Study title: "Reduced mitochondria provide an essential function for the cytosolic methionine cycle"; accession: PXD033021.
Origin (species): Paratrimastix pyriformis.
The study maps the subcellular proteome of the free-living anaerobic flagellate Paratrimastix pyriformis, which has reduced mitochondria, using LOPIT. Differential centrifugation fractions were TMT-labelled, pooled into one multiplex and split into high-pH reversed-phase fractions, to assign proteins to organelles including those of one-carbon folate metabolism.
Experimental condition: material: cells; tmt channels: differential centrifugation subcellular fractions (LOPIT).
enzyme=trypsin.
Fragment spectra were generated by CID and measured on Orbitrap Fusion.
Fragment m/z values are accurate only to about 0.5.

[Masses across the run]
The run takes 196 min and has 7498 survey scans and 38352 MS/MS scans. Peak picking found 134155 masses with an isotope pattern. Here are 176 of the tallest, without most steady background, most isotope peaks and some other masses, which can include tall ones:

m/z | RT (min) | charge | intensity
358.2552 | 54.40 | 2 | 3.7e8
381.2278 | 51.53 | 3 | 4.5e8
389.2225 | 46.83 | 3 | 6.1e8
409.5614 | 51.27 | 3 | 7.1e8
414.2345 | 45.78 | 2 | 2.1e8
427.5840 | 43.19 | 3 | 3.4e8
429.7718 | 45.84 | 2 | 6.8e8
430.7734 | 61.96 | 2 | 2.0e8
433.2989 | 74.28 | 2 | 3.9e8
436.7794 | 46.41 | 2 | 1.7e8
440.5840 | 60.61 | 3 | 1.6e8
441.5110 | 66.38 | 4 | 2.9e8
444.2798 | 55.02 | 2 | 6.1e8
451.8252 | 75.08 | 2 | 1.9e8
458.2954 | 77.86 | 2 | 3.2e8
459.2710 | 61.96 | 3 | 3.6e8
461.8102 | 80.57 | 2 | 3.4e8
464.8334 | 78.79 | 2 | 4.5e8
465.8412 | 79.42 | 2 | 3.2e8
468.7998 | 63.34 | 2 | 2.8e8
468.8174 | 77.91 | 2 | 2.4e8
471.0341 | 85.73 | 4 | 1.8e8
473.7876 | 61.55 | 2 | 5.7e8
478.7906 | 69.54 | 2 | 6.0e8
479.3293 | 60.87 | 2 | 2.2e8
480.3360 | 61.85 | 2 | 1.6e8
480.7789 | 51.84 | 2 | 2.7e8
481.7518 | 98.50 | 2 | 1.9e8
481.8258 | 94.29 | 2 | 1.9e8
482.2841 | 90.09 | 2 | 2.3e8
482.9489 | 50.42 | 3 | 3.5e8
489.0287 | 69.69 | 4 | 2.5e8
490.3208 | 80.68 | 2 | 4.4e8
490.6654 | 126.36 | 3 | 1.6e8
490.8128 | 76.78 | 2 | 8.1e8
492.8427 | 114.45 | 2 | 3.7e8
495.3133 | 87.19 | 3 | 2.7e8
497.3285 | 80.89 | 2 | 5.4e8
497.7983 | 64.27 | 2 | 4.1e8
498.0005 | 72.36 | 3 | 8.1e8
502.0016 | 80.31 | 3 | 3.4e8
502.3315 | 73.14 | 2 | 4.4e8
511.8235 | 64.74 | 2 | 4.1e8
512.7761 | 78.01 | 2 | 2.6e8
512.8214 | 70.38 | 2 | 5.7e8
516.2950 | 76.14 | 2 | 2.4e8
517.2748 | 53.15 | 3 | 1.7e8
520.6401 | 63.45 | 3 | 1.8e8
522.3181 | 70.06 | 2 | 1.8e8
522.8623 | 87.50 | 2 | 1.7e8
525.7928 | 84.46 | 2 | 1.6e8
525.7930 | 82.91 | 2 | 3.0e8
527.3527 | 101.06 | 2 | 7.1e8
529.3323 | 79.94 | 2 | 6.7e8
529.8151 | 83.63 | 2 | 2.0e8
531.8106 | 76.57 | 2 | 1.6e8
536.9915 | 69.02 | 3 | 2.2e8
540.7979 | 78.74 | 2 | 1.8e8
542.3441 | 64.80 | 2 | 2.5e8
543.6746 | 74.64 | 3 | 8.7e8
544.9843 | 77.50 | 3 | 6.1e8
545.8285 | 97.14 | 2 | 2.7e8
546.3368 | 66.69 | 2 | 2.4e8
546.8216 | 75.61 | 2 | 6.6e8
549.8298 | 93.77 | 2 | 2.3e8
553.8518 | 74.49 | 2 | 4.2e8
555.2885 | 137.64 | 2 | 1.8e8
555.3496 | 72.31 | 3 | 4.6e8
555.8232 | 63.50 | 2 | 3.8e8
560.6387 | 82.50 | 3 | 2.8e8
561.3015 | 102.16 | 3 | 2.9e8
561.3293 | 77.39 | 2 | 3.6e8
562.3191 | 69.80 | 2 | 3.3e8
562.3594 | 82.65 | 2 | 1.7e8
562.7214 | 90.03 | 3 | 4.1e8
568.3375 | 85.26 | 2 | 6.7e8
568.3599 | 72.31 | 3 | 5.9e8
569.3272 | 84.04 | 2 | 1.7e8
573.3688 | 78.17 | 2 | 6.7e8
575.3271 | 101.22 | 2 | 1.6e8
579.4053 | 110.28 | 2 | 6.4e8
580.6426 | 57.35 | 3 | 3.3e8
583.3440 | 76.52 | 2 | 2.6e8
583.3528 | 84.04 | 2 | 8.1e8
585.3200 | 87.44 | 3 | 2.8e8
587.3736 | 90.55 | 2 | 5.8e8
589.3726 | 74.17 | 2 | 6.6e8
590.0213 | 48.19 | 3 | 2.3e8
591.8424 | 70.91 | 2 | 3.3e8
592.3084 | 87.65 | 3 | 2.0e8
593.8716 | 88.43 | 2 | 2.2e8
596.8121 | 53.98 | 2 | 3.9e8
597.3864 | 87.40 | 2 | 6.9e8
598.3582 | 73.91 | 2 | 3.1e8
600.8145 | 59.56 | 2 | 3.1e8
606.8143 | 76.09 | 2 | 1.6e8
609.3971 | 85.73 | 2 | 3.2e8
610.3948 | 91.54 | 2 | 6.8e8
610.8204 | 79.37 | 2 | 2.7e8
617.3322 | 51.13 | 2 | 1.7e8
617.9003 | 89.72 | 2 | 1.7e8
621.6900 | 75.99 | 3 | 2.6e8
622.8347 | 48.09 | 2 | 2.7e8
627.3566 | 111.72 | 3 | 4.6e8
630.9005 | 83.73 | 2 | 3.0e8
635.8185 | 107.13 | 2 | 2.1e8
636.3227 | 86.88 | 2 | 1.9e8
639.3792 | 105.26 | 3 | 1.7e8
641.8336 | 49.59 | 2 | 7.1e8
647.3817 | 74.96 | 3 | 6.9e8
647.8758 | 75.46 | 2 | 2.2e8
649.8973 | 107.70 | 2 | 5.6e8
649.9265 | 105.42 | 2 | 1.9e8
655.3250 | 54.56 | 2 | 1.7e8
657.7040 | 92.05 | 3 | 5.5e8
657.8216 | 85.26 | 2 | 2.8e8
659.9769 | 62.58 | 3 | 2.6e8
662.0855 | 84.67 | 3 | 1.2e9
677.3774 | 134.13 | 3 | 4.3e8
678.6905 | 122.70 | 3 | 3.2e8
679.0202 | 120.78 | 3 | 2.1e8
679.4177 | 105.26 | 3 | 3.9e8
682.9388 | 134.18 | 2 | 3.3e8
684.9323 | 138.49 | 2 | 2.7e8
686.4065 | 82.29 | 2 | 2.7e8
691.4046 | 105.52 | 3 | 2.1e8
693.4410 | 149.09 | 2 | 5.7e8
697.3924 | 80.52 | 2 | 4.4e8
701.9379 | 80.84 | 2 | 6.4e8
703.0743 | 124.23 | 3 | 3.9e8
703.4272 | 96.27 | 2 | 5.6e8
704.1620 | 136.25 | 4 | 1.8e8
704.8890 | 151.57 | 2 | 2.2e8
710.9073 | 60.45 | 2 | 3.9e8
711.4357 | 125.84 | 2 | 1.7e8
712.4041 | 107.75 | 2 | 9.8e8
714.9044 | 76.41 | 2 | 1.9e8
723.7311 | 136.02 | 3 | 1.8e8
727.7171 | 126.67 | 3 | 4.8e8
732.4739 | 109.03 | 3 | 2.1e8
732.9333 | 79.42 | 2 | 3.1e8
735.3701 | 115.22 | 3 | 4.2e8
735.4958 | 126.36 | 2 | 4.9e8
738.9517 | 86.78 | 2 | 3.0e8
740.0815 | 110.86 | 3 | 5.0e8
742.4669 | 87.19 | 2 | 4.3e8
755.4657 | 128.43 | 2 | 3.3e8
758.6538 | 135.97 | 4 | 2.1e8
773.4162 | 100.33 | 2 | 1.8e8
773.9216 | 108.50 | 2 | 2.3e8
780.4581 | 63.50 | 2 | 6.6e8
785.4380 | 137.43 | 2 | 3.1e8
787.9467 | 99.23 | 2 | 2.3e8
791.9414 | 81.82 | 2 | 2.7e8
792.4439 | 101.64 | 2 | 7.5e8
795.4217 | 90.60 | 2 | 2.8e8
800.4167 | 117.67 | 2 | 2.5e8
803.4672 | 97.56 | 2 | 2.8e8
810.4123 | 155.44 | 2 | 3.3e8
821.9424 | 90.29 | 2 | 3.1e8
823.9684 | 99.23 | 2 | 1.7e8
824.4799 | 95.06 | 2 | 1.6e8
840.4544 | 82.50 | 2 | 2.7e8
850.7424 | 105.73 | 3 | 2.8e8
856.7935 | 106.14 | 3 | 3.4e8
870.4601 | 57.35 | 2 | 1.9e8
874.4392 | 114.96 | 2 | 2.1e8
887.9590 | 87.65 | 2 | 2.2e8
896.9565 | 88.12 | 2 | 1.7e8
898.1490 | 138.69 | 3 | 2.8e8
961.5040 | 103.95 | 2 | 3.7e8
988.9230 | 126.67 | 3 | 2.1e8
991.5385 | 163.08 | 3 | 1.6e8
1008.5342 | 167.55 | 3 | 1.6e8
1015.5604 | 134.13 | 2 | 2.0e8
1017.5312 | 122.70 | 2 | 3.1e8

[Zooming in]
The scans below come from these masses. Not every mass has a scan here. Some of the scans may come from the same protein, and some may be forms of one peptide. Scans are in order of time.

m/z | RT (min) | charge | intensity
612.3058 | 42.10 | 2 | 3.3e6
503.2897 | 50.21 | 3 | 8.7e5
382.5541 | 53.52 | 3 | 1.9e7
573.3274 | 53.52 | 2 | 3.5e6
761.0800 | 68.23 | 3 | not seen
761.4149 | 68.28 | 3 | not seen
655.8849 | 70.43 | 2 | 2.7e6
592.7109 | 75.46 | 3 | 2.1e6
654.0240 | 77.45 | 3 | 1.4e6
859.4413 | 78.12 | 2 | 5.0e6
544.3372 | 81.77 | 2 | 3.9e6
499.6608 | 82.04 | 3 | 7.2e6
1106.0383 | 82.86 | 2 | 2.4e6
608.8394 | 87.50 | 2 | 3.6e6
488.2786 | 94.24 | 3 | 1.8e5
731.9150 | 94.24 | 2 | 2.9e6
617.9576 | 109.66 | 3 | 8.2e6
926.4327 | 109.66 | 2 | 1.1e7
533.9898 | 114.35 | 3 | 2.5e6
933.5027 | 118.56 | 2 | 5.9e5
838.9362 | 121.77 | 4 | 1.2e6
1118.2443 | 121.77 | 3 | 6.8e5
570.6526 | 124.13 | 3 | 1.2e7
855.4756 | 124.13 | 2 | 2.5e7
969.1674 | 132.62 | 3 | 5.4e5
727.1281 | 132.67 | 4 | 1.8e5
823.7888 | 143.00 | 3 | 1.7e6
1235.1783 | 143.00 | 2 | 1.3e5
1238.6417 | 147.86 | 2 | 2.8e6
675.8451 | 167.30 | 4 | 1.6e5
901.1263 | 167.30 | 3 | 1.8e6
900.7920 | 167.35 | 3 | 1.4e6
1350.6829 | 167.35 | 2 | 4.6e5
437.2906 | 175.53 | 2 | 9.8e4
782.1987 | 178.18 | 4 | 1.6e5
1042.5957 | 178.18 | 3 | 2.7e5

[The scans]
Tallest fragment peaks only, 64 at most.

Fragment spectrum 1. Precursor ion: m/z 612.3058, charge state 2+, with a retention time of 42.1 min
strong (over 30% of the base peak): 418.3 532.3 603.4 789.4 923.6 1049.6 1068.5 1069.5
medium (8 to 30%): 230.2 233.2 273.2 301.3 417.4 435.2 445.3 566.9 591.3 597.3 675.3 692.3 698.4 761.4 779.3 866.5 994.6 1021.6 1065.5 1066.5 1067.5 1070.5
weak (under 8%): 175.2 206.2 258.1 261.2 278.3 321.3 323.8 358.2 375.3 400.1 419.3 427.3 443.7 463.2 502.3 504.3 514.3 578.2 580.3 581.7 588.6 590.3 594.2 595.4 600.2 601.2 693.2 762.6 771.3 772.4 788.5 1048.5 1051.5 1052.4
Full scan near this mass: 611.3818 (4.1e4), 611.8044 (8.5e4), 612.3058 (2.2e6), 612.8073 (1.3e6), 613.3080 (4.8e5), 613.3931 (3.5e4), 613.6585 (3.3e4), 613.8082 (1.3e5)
Explained peaks: y1+ +R at 175.2 | y3+ +PY at 435.2 | y5+ +PC(cam) at 692.3 | y6+ +S at 779.3 | y7+ +S at 866.5 | y8+ +G at 923.6 | b1+ +(tmt)-A at 301.3 | b2+ +G at 358.2 | b3+ +S at 445.3 | b4+ +S at 532.3 | b6+ +PC(cam) at 789.4 | b8+ +PY at 1049.6 | y4-NH3+ at 578.2 | y5-NH3+ at 675.3 | b3-H2O+ at 427.3 | b4-H2O+ at 514.3 | b6-H2O+ at 771.3 | a1+ at 273.2 | a4+ at 504.3 | y6-H2O+ or a6+ at 761.4 | p-H2O++ at 603.4 | y5+ isotope at 693.2
First choice: (tmt)-AGSSPC(cam)PYR
Match probability: 0.99
Not ruled out: none close
Source protein: protein-tyrosine-phosphatase (PAPYR_3246, A0ABQ8UN49)

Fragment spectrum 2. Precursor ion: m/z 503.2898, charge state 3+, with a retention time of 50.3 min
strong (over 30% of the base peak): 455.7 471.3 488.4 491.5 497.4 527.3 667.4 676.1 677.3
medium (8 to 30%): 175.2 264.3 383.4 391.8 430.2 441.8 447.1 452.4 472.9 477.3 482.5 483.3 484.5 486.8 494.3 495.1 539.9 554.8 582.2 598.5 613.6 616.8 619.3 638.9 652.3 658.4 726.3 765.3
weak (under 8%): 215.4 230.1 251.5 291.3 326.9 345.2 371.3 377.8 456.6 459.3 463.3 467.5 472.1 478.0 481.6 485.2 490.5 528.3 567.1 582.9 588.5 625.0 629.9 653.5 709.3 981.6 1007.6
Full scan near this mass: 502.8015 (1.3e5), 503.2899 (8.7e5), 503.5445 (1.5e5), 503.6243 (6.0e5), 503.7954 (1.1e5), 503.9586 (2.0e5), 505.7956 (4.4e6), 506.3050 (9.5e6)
Explained peaks: y1+ +R at 175.2 | y4+ +PTG at 430.2 | y5+ +P at 527.3 | y5++ at 264.3 | y7+ +QA at 726.3 | y10+ +PAL at 1007.6 | y11++ +R at 582.2 | b1+ +(tmt)-D at 345.2 | b5++ at 391.8 | b7+ +QA at 981.6 | b7++ at 491.5 | b8++ +P at 539.9 | b9++ +P at 588.5 | b10++ +T at 638.9 | b11++ +G at 667.4 | b2-H2O+ at 483.3 | b4-NH3+ at 652.3 | b7-H2O++ at 482.5 | b11-H2O++ at 658.4 | y9++ or b6++ at 455.7 | y6+ or b3+ at 598.5 | p-H2O+++ at 497.4 | b2-H2O+ isotope at 484.5 | y5+ isotope at 528.3
First choice: (tmt)-DRPALQAPPTGR
Match probability: 0.99
Not ruled out: none close
Source protein: 5'-AMP-activated protein kinase subunit gamma-2 (PAPYR_9635, A0ABQ8U7W1)

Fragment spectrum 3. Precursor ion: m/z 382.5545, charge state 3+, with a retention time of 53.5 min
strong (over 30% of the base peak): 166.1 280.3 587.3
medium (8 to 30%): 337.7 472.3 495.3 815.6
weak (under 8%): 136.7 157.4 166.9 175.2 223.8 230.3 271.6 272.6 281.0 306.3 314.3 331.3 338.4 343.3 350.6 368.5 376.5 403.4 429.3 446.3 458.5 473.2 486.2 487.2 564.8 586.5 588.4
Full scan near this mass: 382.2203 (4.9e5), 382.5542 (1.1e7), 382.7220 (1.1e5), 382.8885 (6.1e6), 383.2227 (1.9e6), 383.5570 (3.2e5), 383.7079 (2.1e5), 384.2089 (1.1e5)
Explained peaks: y1+ +R at 175.2 | y2+ +R at 331.3 | y2++ at 166.1 | y3++ +D at 223.8 | y4++ +I at 280.3 | y5++ +D at 337.7 | b1+ +(tmt)-L at 343.3 | b2+ +E at 472.3 | b3+ +D at 587.3 | b5+ +ID at 815.6 | y2-NH3+ at 314.3 | y3-NH3+ at 429.3 | b2+ isotope at 473.2 | b3+ isotope at 588.4
First choice: (tmt)-LEDIDRR
Match probability: 0.99
Not ruled out: none close
Source protein: Synaptobrevin (PAPYR_9083, A0ABQ8U978)

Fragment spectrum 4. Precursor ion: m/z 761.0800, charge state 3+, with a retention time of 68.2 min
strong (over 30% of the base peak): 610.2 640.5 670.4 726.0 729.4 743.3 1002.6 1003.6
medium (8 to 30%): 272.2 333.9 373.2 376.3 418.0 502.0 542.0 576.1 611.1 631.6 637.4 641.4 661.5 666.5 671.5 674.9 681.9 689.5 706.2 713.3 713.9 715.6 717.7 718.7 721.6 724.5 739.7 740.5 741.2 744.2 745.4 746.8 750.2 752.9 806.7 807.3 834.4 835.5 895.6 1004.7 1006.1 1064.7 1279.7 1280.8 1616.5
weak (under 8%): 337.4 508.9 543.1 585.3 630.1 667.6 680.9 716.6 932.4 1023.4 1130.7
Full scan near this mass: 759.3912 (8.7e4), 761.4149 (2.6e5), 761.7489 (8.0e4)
Explained peaks: y2+ +PR at 272.2 | y3+ +T at 373.2 | y6+ +PPV at 666.5 | y6++ at 333.9 | y8+ +PA at 834.4 | y8++ at 418.0 | y10+ +PA at 1002.6 | y10++ at 502.0 | y11+ +Q at 1130.7 | y12++ +Q at 630.1 | y15++ +PQQ at 806.7 | b5+ at 670.4 | b7+ +PQ at 895.6 | b8+ +Q at 1023.4 | b10+ +QQ at 1279.7 | b10++ at 640.5 | b12++ +PA at 724.5 | b12-H2O++ at 715.6 | y6+ isotope at 667.6 | b5+ isotope at 671.5 | y8+ isotope at 835.5
First choice: (tmt)-GGPTQPQQQQPAPAPPVTPR
Match probability: 0.99
Not ruled out: none close
Source protein: DDE Tnp4 domain-containing protein (PAPYR_6339, A0ABQ8UMU0)

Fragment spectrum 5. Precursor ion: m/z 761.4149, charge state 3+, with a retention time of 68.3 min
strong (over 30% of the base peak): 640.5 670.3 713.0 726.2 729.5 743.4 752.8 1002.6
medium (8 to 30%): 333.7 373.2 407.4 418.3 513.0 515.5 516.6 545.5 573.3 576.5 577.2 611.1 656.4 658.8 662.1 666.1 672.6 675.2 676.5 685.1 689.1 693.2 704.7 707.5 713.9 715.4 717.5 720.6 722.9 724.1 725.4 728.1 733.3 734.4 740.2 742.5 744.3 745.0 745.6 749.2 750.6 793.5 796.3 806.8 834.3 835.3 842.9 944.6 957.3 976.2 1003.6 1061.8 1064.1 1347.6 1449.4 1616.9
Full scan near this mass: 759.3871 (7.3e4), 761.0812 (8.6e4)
Explained peaks: y3+ +TPR at 373.2 | y6+ +PPV at 666.1 | y6++ at 333.7 | y8+ +PA at 834.3 | y10+ +PA at 1002.6 | y15++ at 806.8 | b5+ at 670.3 | b10++ at 640.5 | b11++ +P at 689.1 | b12-H2O++ at 715.4 | y8+ isotope at 835.3 | y10+ isotope at 1003.6
First choice: (tmt)-GGPTQPQQQQPAPAPPVTPR as its M+1 isotope
Match probability: 0.65
Not ruled out: none close
Source protein: DDE Tnp4 domain-containing protein (PAPYR_6339, A0ABQ8UMU0), if the peptide is right

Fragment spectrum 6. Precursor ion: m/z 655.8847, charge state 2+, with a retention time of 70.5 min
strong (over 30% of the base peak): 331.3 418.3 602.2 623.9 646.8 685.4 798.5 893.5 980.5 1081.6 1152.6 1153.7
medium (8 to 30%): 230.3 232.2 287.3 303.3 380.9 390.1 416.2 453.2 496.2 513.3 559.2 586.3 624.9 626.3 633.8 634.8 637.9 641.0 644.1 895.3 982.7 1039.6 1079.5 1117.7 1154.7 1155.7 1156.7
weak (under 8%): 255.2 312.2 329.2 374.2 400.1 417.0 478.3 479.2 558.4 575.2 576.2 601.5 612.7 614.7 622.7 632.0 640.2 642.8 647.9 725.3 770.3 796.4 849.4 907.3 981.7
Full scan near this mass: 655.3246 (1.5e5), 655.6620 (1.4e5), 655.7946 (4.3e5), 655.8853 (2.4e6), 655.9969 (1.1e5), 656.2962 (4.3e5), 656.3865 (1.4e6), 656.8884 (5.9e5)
Explained peaks: y3+ +GPR at 329.2 | y4+ +S at 416.2 | y5+ +P at 513.3 | y6+ +L at 626.3 | y7+ +V at 725.3 | y8+ +A at 796.4 | y9+ +P at 893.5 | y10+ +S at 980.5 | b1+ +(tmt)-T at 331.3 | b2+ +S at 418.3 | b4+ +PA at 586.3 | b5+ +V at 685.4 | b6+ +L at 798.5 | b8+ +PS at 982.7 | b9+ +G at 1039.6 | y2-NH3+ at 255.2 | y3-NH3+ at 312.2 | y5-NH3+ at 496.2 | a1+ at 303.3 | a4+ at 558.4 | p-H2O++ at 646.8 | y4+ isotope at 417.0 | y10+ isotope at 981.7
First choice: (tmt)-TSPAVLPSGPR
Match probability: 0.99
Not ruled out: none close
Source protein: Uncharacterized protein (PAPYR_5323, A0ABQ8ULI4)

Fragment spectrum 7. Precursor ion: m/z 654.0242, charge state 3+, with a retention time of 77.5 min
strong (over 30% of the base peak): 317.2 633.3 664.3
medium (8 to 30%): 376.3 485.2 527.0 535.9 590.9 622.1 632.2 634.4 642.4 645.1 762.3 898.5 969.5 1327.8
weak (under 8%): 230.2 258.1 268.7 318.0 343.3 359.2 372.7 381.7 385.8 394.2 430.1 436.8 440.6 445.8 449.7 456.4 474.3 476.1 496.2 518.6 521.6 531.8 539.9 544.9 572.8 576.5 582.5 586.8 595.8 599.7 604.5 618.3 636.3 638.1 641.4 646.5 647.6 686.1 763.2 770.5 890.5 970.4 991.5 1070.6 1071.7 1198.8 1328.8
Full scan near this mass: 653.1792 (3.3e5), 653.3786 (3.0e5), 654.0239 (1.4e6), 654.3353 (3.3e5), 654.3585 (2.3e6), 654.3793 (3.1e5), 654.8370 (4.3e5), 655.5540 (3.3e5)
Explained peaks: y1+ +K(tmt) at 376.3 | y2++ +C(cam) at 268.7 | y3+ +P at 633.3 | y3++ at 317.2 | y4+ +E at 762.3 | y4++ at 381.7 | y5+ +Q at 890.5 | y5++ at 445.8 | y6+ +T at 991.5 | y6++ at 496.2 | y7++ +A at 531.8 | y8++ +Q at 595.8 | b1+ +(tmt)-I at 343.3 | b2+ +I at 456.4 | b4+ +AN at 641.4 | b5+ +E at 770.5 | b6+ +Q at 898.5 | b6++ at 449.7 | b7+ +A at 969.5 | b7++ at 485.2 | b8+ +T at 1070.6 | b8++ at 535.9 | b10+ +QE at 1327.8 | b10++ at 664.3 | y1-NH3+ at 359.2 | y8-H2O++ at 586.8 | b8-H2O++ at 527.0 | b9-H2O++ at 590.9 | y3+ isotope at 634.4 | y4+ isotope at 763.2 | b7+ isotope at 970.4 | b8+ isotope at 1071.7 | b10+ isotope at 1328.8
First choice: (tmt)-IIANEQATQEPC(cam)K(tmt)
Match probability: 0.99
Not ruled out: none close
Source protein: Synaptobrevin (PAPYR_9083, A0ABQ8U978)

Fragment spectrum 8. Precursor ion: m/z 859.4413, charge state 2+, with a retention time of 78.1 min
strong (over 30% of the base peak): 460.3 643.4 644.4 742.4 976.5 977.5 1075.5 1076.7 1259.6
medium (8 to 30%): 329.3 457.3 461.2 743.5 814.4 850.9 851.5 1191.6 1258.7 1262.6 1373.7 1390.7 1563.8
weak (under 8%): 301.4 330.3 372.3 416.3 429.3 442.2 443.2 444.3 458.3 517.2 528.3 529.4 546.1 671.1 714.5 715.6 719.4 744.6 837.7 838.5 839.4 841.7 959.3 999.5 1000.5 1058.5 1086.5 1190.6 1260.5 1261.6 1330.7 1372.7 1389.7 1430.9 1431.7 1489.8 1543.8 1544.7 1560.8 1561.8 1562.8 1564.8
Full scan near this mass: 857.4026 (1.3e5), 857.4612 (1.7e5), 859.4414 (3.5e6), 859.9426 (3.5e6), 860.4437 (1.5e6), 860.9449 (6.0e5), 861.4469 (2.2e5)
Explained peaks: y4+ at 460.3 | y7+ +SGD at 719.4 | y9+ +PC(cam) at 976.5 | y10+ +V at 1075.5 | y11+ +D at 1190.6 | y12+ +A at 1261.6 | y13+ +Q at 1389.7 | b1+ +(tmt)-V at 329.3 | b2+ +Q at 457.3 | b3+ +A at 528.3 | b4+ +D at 643.4 | b5+ +V at 742.4 | b7+ +PC(cam) at 999.5 | b8+ +S at 1086.5 | b10+ +GD at 1258.7 | b13+ +ATL at 1543.8 | y3-NH3+ at 372.3 | y13-NH3+ at 1372.7 | a1+ at 301.4 | a2+ at 429.3 | a5+ at 714.5 | b2+ isotope at 458.3 | y4+ isotope at 461.2 | b3+ isotope at 529.4 | b4+ isotope at 644.4 | b5+ isotope at 743.5
First choice: (tmt)-VQADVPC(cam)SGDATLR
Match probability: 0.99
Not ruled out: none close
Source protein: protein-tyrosine-phosphatase (PAPYR_3246, A0ABQ8UN49)

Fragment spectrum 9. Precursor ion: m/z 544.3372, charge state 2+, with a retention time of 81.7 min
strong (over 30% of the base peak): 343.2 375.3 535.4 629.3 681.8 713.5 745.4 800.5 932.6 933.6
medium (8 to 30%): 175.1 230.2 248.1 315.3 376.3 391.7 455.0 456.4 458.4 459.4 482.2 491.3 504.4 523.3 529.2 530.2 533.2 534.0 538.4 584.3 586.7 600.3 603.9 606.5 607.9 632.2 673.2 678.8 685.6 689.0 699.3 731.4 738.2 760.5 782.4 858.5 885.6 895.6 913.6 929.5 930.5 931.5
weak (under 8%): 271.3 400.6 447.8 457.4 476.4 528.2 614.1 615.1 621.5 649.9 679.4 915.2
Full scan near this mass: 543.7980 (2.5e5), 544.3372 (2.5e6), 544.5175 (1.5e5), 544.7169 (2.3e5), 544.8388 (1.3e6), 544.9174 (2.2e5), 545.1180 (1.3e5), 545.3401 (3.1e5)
Explained peaks: y1+ +R at 175.1 | y3+ +SL at 375.3 | y4+ +E at 504.4 | y5+ +Q at 632.2 | y6+ +L at 745.4 | b1+ +(tmt)-L at 343.2 | b2+ +L at 456.4 | b3+ +Q at 584.3 | b4+ +E at 713.5 | b5+ +S at 800.5 | b6+ +L at 913.6 | y2-NH3+ at 271.3 | b5-H2O+ at 782.4 | b6-H2O+ at 895.6 | a1+ at 315.3 | a6+ at 885.6 | p-H2O++ at 535.4 | y3+ isotope at 376.3 | b2+ isotope at 457.4
First choice: (tmt)-LLQESLR
Match probability: 0.99
Not ruled out: none close
Source protein: protein-tyrosine-phosphatase (PAPYR_3246, A0ABQ8UN49)

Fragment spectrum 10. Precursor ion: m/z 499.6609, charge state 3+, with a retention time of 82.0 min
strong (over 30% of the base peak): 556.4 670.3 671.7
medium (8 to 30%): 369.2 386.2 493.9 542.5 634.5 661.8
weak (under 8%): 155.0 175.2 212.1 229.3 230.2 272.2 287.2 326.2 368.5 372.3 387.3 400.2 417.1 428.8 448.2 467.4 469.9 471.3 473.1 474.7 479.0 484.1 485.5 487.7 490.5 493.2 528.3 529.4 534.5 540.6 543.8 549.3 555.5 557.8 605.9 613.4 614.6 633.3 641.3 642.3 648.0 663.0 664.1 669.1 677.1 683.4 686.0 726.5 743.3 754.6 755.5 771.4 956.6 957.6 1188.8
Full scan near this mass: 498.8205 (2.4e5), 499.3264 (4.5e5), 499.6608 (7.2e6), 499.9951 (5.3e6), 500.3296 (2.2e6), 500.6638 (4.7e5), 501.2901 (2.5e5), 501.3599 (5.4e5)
Explained peaks: y1+ +R at 175.2 | y4+ +PGG at 386.2 | y5+ +K(tmt) at 743.3 | y6++ +L at 428.8 | y7++ +L at 485.5 | y8++ +Q at 549.3 | y9++ +L at 605.9 | b2+ +(tmt)-GL at 400.2 | b3+ +Q at 528.3 | b4+ +L at 641.3 | b5+ +L at 754.6 | b6++ +K(tmt) at 556.4 | b8++ +PG at 633.3 | b9++ +G at 661.8 | y4-NH3+ or b5-H2O++ at 369.2 | p-H2O+++ at 493.9 | y4+ isotope at 387.3 | b3+ isotope at 529.4 | b4+ isotope at 642.3 | b5+ isotope at 755.5
First choice: (tmt)-GLQLLK(tmt)PGGR
Match probability: 0.99
Not ruled out: none close
Source protein: protein-tyrosine-phosphatase (PAPYR_3246, A0ABQ8UN49)

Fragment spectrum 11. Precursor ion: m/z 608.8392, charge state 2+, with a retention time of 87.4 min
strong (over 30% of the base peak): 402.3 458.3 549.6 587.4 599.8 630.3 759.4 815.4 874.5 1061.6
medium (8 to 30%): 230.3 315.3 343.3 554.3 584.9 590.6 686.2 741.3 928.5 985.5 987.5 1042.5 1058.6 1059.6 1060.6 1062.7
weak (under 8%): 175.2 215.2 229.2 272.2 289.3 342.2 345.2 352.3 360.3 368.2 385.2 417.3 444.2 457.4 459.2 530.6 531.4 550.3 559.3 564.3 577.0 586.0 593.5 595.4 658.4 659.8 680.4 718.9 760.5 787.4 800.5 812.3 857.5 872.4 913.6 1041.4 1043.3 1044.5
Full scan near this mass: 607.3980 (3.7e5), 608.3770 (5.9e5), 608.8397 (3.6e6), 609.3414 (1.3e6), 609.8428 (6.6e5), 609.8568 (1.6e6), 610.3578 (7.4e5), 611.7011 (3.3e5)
Explained peaks: y1+ +R at 175.2 | y3+ +GG at 289.3 | y4+ +L at 402.3 | y5+ +E at 531.4 | y6+ +V at 630.3 | y7+ +E at 759.4 | y8+ +D at 874.5 | b1+ +(tmt)-L at 343.3 | b2+ +D at 458.3 | b3+ +E at 587.4 | b4+ +V at 686.2 | b5+ +E at 815.4 | b6+ +L at 928.5 | b7+ +G at 985.5 | b8+ +G at 1042.5 | y2-NH3+ at 215.2 | y3-NH3+ at 272.2 | y4-NH3+ at 385.2 | a1+ at 315.3 | a3+ at 559.3 | p-H2O++ at 599.8 | b2+ isotope at 459.2 | y7+ isotope at 760.5 | b8+ isotope at 1043.3
First choice: (tmt)-LDEVELGGR
Match probability: 0.99
Not ruled out: none close
Source protein: Pyrophosphate--fructose 6-phosphate 1-phosphotransferase (PAPYR_9092, A0ABQ8UDD2)

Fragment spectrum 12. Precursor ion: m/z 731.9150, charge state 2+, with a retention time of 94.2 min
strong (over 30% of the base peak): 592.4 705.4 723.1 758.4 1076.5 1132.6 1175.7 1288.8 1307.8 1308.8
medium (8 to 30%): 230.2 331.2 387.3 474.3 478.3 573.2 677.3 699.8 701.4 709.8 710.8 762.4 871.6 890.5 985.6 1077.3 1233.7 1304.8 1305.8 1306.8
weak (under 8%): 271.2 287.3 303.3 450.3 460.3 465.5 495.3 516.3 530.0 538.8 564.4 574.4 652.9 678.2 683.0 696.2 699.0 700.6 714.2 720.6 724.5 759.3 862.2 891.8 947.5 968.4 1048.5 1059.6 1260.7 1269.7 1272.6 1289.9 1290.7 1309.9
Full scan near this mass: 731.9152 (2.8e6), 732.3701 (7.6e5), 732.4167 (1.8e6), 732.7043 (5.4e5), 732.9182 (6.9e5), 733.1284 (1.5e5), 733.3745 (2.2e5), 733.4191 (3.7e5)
Explained peaks: y3+ +VIR at 387.3 | y4+ +E at 516.3 | y5+ +G at 573.2 | y5++ at 287.3 | y6+ +Q at 701.4 | y7+ +G at 758.4 | y8+ +I at 871.6 | y9+ +N at 985.6 | y10+ +F at 1132.6 | b1+ +(tmt)-T at 331.2 | b2+ +F at 478.3 | b3+ +N at 592.4 | b4+ +I at 705.4 | b5+ +G at 762.4 | b6+ +Q at 890.5 | b7+ +G at 947.5 | b8+ +E at 1076.5 | b9+ +V at 1175.7 | b10+ +I at 1288.8 | y2-NH3+ at 271.2 | y9-NH3+ at 968.4 | b2-H2O+ at 460.3 | b8-NH3+ at 1059.6 | a1+ at 303.3 | a2+ at 450.3 | a3+ at 564.4 | a4+ at 677.3 | a8+ at 1048.5 | a10+ at 1260.7 | p-H2O++ at 723.1 | y7+ isotope at 759.3 | b8+ isotope at 1077.3 | b10+ isotope at 1289.9
First choice: (tmt)-TFNIGQGEVIR
Match probability: 0.99
Not ruled out: none close
Source protein: peptidylprolyl isomerase (PAPYR_9956, A0ABQ8UB83)

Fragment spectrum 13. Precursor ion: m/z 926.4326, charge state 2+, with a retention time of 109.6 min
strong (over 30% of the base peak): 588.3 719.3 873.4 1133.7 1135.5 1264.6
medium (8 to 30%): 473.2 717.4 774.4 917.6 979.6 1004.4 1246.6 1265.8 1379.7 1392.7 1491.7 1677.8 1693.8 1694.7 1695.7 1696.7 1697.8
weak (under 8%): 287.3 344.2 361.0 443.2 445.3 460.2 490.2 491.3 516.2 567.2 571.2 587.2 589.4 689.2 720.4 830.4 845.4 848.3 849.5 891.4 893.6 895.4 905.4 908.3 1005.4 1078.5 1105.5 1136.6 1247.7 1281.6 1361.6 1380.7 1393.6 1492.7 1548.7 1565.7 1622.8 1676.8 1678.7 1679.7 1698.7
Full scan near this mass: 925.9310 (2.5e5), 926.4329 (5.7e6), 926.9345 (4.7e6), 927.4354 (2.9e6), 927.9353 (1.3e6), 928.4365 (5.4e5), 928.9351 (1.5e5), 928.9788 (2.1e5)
Explained peaks: y3+ +GER at 361.0 | y4+ +V at 460.2 | y6+ +MQ at 719.3 | y7+ +E at 848.3 | y8+ +M at 979.6 | y8++ at 490.2 | y9+ +V at 1078.5 | y10+ +G at 1135.5 | y11+ +E at 1264.6 | y12+ +D at 1379.7 | y13+ +W at 1565.7 | b1+ +(tmt)-G at 287.3 | b2+ +W at 473.2 | b4+ +DE at 717.4 | b5+ +G at 774.4 | b6+ +V at 873.4 | b7+ +M at 1004.4 | b8+ +E at 1133.7 | b10+ +MQ at 1392.7 | b11+ +V at 1491.7 | b13+ +GE at 1677.8 | y3-NH3+ at 344.2 | y4-NH3+ at 443.2 | y7-H2O+ at 830.4 | y12-H2O+ at 1361.6 | a2+ at 445.3 | a4+ at 689.2 | a6+ at 845.4 | a8+ at 1105.5 | y5+ or b3+ at 588.3 | b9-H2O+ or y11-H2O+ at 1246.6 | p-H2O++ at 917.6 | y6+ isotope at 720.4 | y7+ isotope at 849.5 | b7+ isotope at 1005.4 | y10+ isotope at 1136.6 | y11+ isotope at 1265.8 | y12+ isotope at 1380.7 | b10+ isotope at 1393.6 | b11+ isotope at 1492.7 | b13+ isotope at 1678.7
First choice: (tmt)-GWDEGVMEMQVGER
Match probability: 0.99
Not ruled out: none close
Source protein: peptidylprolyl isomerase (PAPYR_9956, A0ABQ8UB83)

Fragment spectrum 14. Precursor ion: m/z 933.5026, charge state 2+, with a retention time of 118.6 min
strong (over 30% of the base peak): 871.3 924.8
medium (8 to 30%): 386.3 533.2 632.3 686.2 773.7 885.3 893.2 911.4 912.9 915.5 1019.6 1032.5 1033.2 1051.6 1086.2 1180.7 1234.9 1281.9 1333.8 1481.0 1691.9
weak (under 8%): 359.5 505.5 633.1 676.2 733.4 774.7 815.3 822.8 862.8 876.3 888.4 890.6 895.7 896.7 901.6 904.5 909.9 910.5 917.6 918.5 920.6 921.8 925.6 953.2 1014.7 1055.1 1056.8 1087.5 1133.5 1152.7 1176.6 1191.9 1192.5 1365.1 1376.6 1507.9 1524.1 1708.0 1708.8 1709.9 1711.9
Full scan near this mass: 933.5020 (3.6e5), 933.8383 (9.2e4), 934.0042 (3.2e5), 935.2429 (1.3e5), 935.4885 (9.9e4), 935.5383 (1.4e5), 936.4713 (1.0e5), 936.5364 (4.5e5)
Explained peaks: y3+ +ALR at 359.5 | y6+ +TPE at 686.2 | y7+ +E at 815.3 | y9+ +GF at 1019.6 | y10+ +N at 1133.5 | y11+ +T at 1234.9 | y12+ +V at 1333.8 | y13+ +F at 1481.0 | b2+ +(tmt)-GV at 386.3 | b3+ +F at 533.2 | b4+ +V at 632.3 | b5+ +T at 733.4 | b7+ +NG at 904.5 | b8+ +F at 1051.6 | b9+ +E at 1180.7 | b10+ +T at 1281.9 | b12+ +PE at 1507.9 | b14+ +AL at 1691.9 | a3+ at 505.5 | a9+ at 1152.7 | p-H2O++ at 924.8 | b4+ isotope at 633.1
First choice: (tmt)-GVFVTNGFETPEALR
Match probability: 0.99
Not ruled out: none close
Source protein: AmmeMemoRadiSam system radical SAM enzyme (PAPYR_3945, A0ABQ8URA3)

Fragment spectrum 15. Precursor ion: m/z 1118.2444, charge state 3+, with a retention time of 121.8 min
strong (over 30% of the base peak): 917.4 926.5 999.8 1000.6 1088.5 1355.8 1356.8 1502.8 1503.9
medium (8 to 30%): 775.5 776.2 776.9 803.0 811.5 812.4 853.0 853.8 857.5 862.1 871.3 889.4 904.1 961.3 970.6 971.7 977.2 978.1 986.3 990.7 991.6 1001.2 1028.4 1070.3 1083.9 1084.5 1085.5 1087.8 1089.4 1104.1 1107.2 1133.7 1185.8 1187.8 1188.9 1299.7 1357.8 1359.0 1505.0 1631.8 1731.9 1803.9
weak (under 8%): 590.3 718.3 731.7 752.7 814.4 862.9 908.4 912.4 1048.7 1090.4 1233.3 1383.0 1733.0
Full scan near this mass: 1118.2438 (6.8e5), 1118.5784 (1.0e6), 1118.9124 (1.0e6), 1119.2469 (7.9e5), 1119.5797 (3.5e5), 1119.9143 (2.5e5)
Explained peaks: y7+ at 889.4 | y10+ +GAA at 1088.5 | y11+ +V at 1187.8 | y13+ +PA at 1355.8 | y14+ +F at 1502.8 | y16+ +TQ at 1731.9 | y19++ +HDA at 1028.4 | b3+ +(tmt)-LC(cam)S at 590.3 | b6+ +PGL at 857.5 | b7+ +I at 970.6 | b12++ at 776.2 | b13++ +A at 811.5 | b14++ +T at 862.1 | b16++ +QF at 999.8 | b14-H2O++ at 853.0 | b16-H2O++ at 990.7 | b18++ or b8+ at 1083.9 | b7+ isotope at 971.7 | y10+ isotope at 1089.4 | y11+ isotope at 1188.9 | y13+ isotope at 1356.8 | y14+ isotope at 1503.9 | y16+ isotope at 1733.0
First choice: (tmt)-LC(cam)SPGLIITNHDATQFPAVGAASIQEEQR
Match probability: 0.99
Not ruled out: none close
Source protein: protein-tyrosine-phosphatase (PAPYR_3246, A0ABQ8UN49)

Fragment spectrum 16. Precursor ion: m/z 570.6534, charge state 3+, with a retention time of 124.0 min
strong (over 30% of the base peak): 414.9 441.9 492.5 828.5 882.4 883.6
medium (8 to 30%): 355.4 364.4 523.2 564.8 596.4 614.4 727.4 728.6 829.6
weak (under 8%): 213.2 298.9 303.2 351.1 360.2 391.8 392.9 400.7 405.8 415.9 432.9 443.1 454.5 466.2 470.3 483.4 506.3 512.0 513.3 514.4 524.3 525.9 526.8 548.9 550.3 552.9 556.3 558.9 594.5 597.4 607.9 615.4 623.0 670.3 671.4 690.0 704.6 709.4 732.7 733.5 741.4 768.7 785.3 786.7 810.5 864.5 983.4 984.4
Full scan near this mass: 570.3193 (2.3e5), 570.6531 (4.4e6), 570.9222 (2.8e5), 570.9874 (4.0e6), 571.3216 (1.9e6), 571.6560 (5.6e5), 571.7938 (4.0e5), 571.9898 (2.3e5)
Explained peaks: y3+ +GAR at 303.2 | y4+ +Y at 466.2 | y5+ +G at 523.2 | y6+ +F at 670.3 | y7+ +D at 785.3 | y8+ +P at 882.4 | y8++ at 441.9 | y9+ +T at 983.4 | y9++ at 492.5 | y10++ +I at 548.9 | b3+ +(tmt)-AVL at 513.3 | b4+ +T at 614.4 | b5+ +I at 727.4 | b5++ at 364.4 | b6+ +T at 828.5 | b6++ at 414.9 | b9++ +PDF at 594.5 | b10++ +G at 623.0 | b11++ +Y at 704.6 | b4-H2O+ at 596.4 | p-H2O+++ at 564.8 | b3+ isotope at 514.4 | y5+ isotope at 524.3 | b4-H2O+ isotope at 597.4 | b4+ isotope at 615.4 | y6+ isotope at 671.4 | b5+ isotope at 728.6 | b6+ isotope at 829.6 | y8+ isotope at 883.6
First choice: (tmt)-AVLTITPDFGYGAR
Match probability: 0.99
Not ruled out: none close
Source protein: peptidylprolyl isomerase (PAPYR_9956, A0ABQ8UB83)

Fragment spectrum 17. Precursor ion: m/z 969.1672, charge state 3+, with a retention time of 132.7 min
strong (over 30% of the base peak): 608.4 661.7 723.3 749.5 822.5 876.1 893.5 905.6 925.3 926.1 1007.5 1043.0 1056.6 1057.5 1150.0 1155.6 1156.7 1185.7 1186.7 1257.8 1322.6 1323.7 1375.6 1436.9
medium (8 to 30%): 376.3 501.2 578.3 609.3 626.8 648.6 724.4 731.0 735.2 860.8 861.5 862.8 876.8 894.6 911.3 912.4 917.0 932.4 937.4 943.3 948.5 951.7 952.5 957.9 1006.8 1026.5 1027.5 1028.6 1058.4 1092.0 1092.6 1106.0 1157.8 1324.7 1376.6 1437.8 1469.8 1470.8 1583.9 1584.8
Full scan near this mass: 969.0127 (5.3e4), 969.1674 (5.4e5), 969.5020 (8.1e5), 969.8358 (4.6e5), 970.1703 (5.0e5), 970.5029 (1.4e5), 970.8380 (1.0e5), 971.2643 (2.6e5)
Explained peaks: y1+ +K(tmt) at 376.3 | y3+ +TM at 608.4 | y4+ +D at 723.3 | y5+ +V at 822.5 | y6+ +A at 893.5 | y7+ +Y at 1056.6 | y8+ +E at 1185.7 | y9+ +H at 1322.6 | y10+ +F at 1469.8 | y10++ at 735.2 | y13++ +PAI at 876.1 | b3+ +(tmt)-SIA at 501.2 | b5+ +FT at 749.5 | b7+ +YN at 1026.5 | b8+ +E at 1155.6 | b10+ +PA at 1323.7 | b11+ +I at 1436.9 | b12+ +F at 1583.9 | b14++ +HE at 925.3 | b16++ +YA at 1043.0 | b17++ +V at 1092.0 | b18++ +D at 1150.0 | y3+ isotope at 609.3 | y4+ isotope at 724.4 | y7+ isotope at 1057.5 | b8+ isotope at 1156.7 | y8+ isotope at 1186.7 | b10+ isotope at 1324.7 | b11+ isotope at 1437.8 | y10+ isotope at 1470.8
First choice: (tmt)-SIAFTYNEPAIFHEYAVDTMK(tmt)
Match probability: 0.99
Not ruled out: none close
Source protein: AmmeMemoRadiSam system radical SAM enzyme (PAPYR_3945, A0ABQ8URA3)

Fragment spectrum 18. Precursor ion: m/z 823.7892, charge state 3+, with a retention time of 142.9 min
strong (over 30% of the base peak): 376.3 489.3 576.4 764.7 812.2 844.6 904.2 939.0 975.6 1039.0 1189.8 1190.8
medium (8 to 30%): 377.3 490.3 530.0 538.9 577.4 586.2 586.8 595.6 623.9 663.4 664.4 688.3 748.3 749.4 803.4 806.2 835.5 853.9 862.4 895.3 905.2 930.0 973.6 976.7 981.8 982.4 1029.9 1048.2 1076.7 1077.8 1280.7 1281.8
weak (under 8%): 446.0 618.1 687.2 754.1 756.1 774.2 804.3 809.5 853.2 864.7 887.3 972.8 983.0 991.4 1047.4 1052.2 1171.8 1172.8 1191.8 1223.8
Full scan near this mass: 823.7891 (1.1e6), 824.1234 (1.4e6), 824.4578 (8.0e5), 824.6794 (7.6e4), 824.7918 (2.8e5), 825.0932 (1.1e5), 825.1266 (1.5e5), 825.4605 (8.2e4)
Explained peaks: y1+ +K(tmt) at 376.3 | y2+ +L at 489.3 | y3+ +S at 576.4 | y4+ +S at 663.4 | y5+ +T at 764.7 | y6+ +A at 835.5 | y10+ at 1223.8 | y11+ +G at 1280.7 | y13++ +TI at 748.3 | b4+ at 586.2 | b6+ +YL at 862.4 | b7+ +I at 975.6 | b8+ +T at 1076.7 | b8++ at 538.9 | b9+ +I at 1189.8 | b9++ at 595.6 | b10++ +G at 623.9 | b15++ at 853.9 | b16++ +T at 904.2 | b9-H2O+ at 1171.8 | b15-H2O++ at 844.6 | y1+ isotope at 377.3 | y2+ isotope at 490.3 | y3+ isotope at 577.4 | y4+ isotope at 664.4 | b7+ isotope at 976.7 | b8+ isotope at 1077.8 | b9+ isotope at 1190.8 | y11+ isotope at 1281.8
First choice: (tmt)-AGIDYLITIGGDDTATSSLK(tmt)
Match probability: 0.99
Not ruled out: none close
Source protein: Pyrophosphate--fructose 6-phosphate 1-phosphotransferase (PAPYR_9092, A0ABQ8UDD2)

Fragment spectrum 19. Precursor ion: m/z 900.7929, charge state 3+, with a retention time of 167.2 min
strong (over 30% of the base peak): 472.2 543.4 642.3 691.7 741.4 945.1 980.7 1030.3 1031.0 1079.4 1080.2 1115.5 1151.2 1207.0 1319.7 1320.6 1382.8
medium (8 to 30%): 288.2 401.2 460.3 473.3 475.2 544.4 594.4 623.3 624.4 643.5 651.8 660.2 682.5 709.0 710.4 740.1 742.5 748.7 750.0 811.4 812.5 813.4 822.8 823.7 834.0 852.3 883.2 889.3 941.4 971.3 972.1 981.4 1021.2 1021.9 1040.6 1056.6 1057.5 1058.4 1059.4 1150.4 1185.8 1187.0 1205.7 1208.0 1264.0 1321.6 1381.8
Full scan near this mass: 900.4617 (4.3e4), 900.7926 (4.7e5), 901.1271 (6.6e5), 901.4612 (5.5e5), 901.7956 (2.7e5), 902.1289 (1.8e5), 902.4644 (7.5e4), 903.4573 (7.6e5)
Explained peaks: y2+ +LR at 288.2 | y3+ +L at 401.2 | y4+ +A at 472.2 | y5+ +A at 543.4 | y6+ +V at 642.3 | y7+ +V at 741.4 | y8+ +A at 812.5 | y9+ +E at 941.4 | y10+ +D at 1056.6 | y11+ +E at 1185.8 | y13+ +PV at 1381.8 | y13++ at 691.7 | y14++ +N at 748.7 | b2+ +(tmt)-MV at 460.3 | b3+ +Y at 623.3 | b4+ +S at 710.4 | b5+ +T at 811.4 | b7+ +C(cam)S at 1058.4 | b8+ +F at 1205.7 | b9+ +N at 1319.7 | b12++ +PVE at 822.8 | b14++ +DE at 945.1 | b15++ +A at 980.7 | b16++ +V at 1030.3 | b17++ +V at 1079.4 | b18++ +A at 1115.5 | b19++ +A at 1150.4 | b20++ +L at 1207.0 | b21++ +L at 1264.0 | y13-H2O++ or a4+ at 682.5 | b6+ or b15-H2O++ at 971.3 | y4+ isotope at 473.3 | y5+ isotope at 544.4 | b3+ isotope at 624.4 | y6+ isotope at 643.5 | y7+ isotope at 742.5 | y8+ isotope at 813.4 | y10+ isotope at 1057.5 | b7+ isotope at 1059.4 | b9+ isotope at 1320.6
First choice: (tmt)-MVYSTC(cam)SFNPVEDEAVVAALLR
Match probability: 0.99
Not ruled out: none close
Source protein: protein-tyrosine-phosphatase (PAPYR_3246, A0ABQ8UN49)

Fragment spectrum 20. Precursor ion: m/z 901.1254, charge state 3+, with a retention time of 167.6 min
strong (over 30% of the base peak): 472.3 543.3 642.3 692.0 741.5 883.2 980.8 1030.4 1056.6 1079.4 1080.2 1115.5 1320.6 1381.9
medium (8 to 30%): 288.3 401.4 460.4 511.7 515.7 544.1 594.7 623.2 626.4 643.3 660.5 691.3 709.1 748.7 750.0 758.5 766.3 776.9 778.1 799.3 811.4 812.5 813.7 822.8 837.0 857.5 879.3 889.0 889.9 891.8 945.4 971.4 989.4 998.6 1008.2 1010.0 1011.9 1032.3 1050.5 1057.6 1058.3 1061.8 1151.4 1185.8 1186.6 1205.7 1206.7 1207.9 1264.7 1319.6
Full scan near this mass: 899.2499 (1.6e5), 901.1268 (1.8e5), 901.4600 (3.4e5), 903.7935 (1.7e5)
Explained peaks: y2+ +LR at 288.3 | y3+ +L at 401.4 | y4+ +A at 472.3 | y5+ +A at 543.3 | y6+ +V at 642.3 | y7+ +V at 741.5 | y8+ +A at 812.5 | y10+ +DE at 1056.6 | y11+ +E at 1185.8 | y13+ +PV at 1381.9 | y14++ +N at 748.7 | b2+ +(tmt)-MV at 460.4 | b3+ +Y at 623.2 | b5+ +ST at 811.4 | b6+ +C(cam) at 971.4 | b8+ +SF at 1205.7 | b9+ +N at 1319.6 | b11++ +PV at 758.5 | b12++ +E at 822.8 | b15++ +DEA at 980.8 | b16++ +V at 1030.4 | b17++ +V at 1079.4 | b18++ +A at 1115.5 | y17++ or b14++ at 945.4 | y6+ isotope at 643.3 | y10+ isotope at 1057.6 | y11+ isotope at 1186.6 | b8+ isotope at 1206.7
First choice: (tmt)-MVYSTC(cam)SFNPVEDEAVVAALLR as its M+1 isotope
Match probability: 0.95
Not ruled out: none close
Source protein: protein-tyrosine-phosphatase (PAPYR_3246, A0ABQ8UN49)

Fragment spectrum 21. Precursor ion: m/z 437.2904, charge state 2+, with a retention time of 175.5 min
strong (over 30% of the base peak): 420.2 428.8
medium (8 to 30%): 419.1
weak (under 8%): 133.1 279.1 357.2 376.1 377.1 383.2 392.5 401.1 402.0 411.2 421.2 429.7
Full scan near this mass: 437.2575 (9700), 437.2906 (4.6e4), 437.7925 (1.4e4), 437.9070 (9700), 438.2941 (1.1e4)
Explained peaks: nothing assigned
First choice: no confident match

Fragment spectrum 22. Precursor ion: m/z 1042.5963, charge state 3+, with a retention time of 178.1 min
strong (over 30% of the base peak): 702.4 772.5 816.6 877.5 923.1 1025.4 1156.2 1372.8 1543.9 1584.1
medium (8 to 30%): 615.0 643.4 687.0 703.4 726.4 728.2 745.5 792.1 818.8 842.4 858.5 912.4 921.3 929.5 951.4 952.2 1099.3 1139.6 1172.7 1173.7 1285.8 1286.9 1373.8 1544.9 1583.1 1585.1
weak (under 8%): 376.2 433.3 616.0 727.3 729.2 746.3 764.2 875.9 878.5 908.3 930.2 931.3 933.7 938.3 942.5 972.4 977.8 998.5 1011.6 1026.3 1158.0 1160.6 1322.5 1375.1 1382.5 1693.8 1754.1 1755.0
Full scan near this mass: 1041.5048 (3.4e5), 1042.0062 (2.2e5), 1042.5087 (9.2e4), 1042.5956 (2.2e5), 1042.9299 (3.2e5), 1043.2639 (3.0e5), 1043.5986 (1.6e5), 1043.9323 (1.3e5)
Explained peaks: y1+ +K(tmt) at 376.2 | y2+ +G at 433.3 | y5+ +PAT at 702.4 | y6+ +N at 816.6 | y7+ +I at 929.5 | y12+ at 1543.9 | y12++ at 772.5 | y14+ +PI at 1754.1 | y14++ at 877.5 | y15++ +S at 921.3 | y16++ +L at 977.8 | b5+ at 745.5 | b6+ +I at 858.5 | b9+ +GEQ at 1172.7 | b10+ +L at 1285.8 | b10++ at 643.4 | b11+ +S at 1372.8 | b11++ at 687.0 | b13+ +PI at 1583.1 | b13++ at 792.1 | b18++ at 1099.3 | b12-H2O++ at 726.4 | y5+ isotope at 703.4 | b10+ isotope at 1286.9 | b11+ isotope at 1373.8 | y12+ isotope at 1544.9 | y14+ isotope at 1755.0
First choice: (tmt)-AIVTMIGEQLSPIPFQEIINPATGK(tmt)
Match probability: 0.90
Not ruled out: none close
Source protein: Pyrophosphate--fructose 6-phosphate 1-phosphotransferase (PAPYR_9092, A0ABQ8UDD2)

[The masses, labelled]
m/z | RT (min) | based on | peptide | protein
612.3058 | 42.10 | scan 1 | (tmt)-AGSSPC(cam)PYR | protein-tyrosine-phosphatase (A0ABQ8UN49)
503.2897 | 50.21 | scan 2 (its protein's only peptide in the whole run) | (tmt)-DRPALQAPPTGR | 5'-AMP-activated protein kinase subunit gamma-2 (A0ABQ8U7W1) (rests on one peptide)
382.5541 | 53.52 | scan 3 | (tmt)-LEDIDRR | Synaptobrevin (A0ABQ8U978)
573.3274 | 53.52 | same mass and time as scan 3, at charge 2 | (tmt)-LEDIDRR | Synaptobrevin (A0ABQ8U978)
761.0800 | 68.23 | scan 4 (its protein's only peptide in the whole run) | (tmt)-GGPTQPQQQQPAPAPPVTPR | DDE Tnp4 domain-containing protein (A0ABQ8UMU0) (rests on one peptide)
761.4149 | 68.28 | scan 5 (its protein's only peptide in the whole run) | (tmt)-GGPTQPQQQQPAPAPPVTPR as its M+1 isotope (uncertain) | DDE Tnp4 domain-containing protein (A0ABQ8UMU0), if the peptide is right (rests on one peptide)
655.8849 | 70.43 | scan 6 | (tmt)-TSPAVLPSGPR | Uncharacterized protein (A0ABQ8ULI4)
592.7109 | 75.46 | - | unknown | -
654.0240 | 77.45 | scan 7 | (tmt)-IIANEQATQEPC(cam)K(tmt) | Synaptobrevin (A0ABQ8U978)
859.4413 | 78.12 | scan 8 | (tmt)-VQADVPC(cam)SGDATLR | protein-tyrosine-phosphatase (A0ABQ8UN49)
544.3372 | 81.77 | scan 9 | (tmt)-LLQESLR | protein-tyrosine-phosphatase (A0ABQ8UN49)
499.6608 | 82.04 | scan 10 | (tmt)-GLQLLK(tmt)PGGR | protein-tyrosine-phosphatase (A0ABQ8UN49)
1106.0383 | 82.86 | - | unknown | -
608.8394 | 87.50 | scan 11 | (tmt)-LDEVELGGR | Pyrophosphate--fructose 6-phosphate 1-phosphotransferase (A0ABQ8UDD2)
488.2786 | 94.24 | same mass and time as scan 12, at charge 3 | (tmt)-TFNIGQGEVIR | peptidylprolyl isomerase (A0ABQ8UB83)
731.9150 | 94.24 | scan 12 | (tmt)-TFNIGQGEVIR | peptidylprolyl isomerase (A0ABQ8UB83)
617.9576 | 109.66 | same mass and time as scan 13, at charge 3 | (tmt)-GWDEGVMEMQVGER | peptidylprolyl isomerase (A0ABQ8UB83)
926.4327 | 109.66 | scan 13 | (tmt)-GWDEGVMEMQVGER | peptidylprolyl isomerase (A0ABQ8UB83)
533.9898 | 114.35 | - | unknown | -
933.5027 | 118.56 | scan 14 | (tmt)-GVFVTNGFETPEALR | AmmeMemoRadiSam system radical SAM enzyme (A0ABQ8URA3)
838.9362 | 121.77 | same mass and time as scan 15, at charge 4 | (tmt)-LC(cam)SPGLIITNHDATQFPAVGAASIQEEQR | protein-tyrosine-phosphatase (A0ABQ8UN49)
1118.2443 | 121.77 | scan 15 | (tmt)-LC(cam)SPGLIITNHDATQFPAVGAASIQEEQR | protein-tyrosine-phosphatase (A0ABQ8UN49)
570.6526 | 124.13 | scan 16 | (tmt)-AVLTITPDFGYGAR | peptidylprolyl isomerase (A0ABQ8UB83)
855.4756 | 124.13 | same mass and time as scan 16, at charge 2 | (tmt)-AVLTITPDFGYGAR | peptidylprolyl isomerase (A0ABQ8UB83)
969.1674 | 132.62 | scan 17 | (tmt)-SIAFTYNEPAIFHEYAVDTMK(tmt) | AmmeMemoRadiSam system radical SAM enzyme (A0ABQ8URA3)
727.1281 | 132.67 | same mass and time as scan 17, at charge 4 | (tmt)-SIAFTYNEPAIFHEYAVDTMK(tmt) | AmmeMemoRadiSam system radical SAM enzyme (A0ABQ8URA3)
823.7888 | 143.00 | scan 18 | (tmt)-AGIDYLITIGGDDTATSSLK(tmt) | Pyrophosphate--fructose 6-phosphate 1-phosphotransferase (A0ABQ8UDD2)
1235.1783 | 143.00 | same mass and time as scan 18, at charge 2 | (tmt)-AGIDYLITIGGDDTATSSLK(tmt) | Pyrophosphate--fructose 6-phosphate 1-phosphotransferase (A0ABQ8UDD2)
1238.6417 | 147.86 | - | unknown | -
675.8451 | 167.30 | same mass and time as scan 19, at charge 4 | (tmt)-MVYSTC(cam)SFNPVEDEAVVAALLR | protein-tyrosine-phosphatase (A0ABQ8UN49)
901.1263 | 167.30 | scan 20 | (tmt)-MVYSTC(cam)SFNPVEDEAVVAALLR as its M+1 isotope | protein-tyrosine-phosphatase (A0ABQ8UN49)
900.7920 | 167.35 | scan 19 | (tmt)-MVYSTC(cam)SFNPVEDEAVVAALLR | protein-tyrosine-phosphatase (A0ABQ8UN49)
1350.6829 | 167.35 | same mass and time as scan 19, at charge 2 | (tmt)-MVYSTC(cam)SFNPVEDEAVVAALLR | protein-tyrosine-phosphatase (A0ABQ8UN49)
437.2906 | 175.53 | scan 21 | unknown | -
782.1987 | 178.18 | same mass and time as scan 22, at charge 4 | (tmt)-AIVTMIGEQLSPIPFQEIINPATGK(tmt) | Pyrophosphate--fructose 6-phosphate 1-phosphotransferase (A0ABQ8UDD2)
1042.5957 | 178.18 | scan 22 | (tmt)-AIVTMIGEQLSPIPFQEIINPATGK(tmt) | Pyrophosphate--fructose 6-phosphate 1-phosphotransferase (A0ABQ8UDD2)

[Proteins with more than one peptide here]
- Scans 1, 8, 9, 10, 15, 19 and 20: 6 peptides of protein-tyrosine-phosphatase (PAPYR_3246, A0ABQ8UN49). These scans cover residues 824-852, 880-893, 921-952 and 1471-1486 of its 1615 residues.
- Scans 3 and 7: 2 peptides of Synaptobrevin (PAPYR_9083, A0ABQ8U978). These scans cover residues 42-54 and 124-130 of its 187 residues.
- Scans 11, 18 and 22: 3 peptides of Pyrophosphate--fructose 6-phosphate 1-phosphotransferase (PAPYR_9092, A0ABQ8UDD2). These scans cover residues 117-136, 292-300 and 358-382 of its 517 residues.
- Scans 12, 13 and 16: 3 peptides of peptidylprolyl isomerase (PAPYR_9956, A0ABQ8UB83). These scans cover residues 47-85 of its 107 residues.
- Scans 14 and 17: 2 peptides of AmmeMemoRadiSam system radical SAM enzyme (PAPYR_3945, A0ABQ8URA3). These scans cover residues 155-175 and 184-198 of its 369 residues.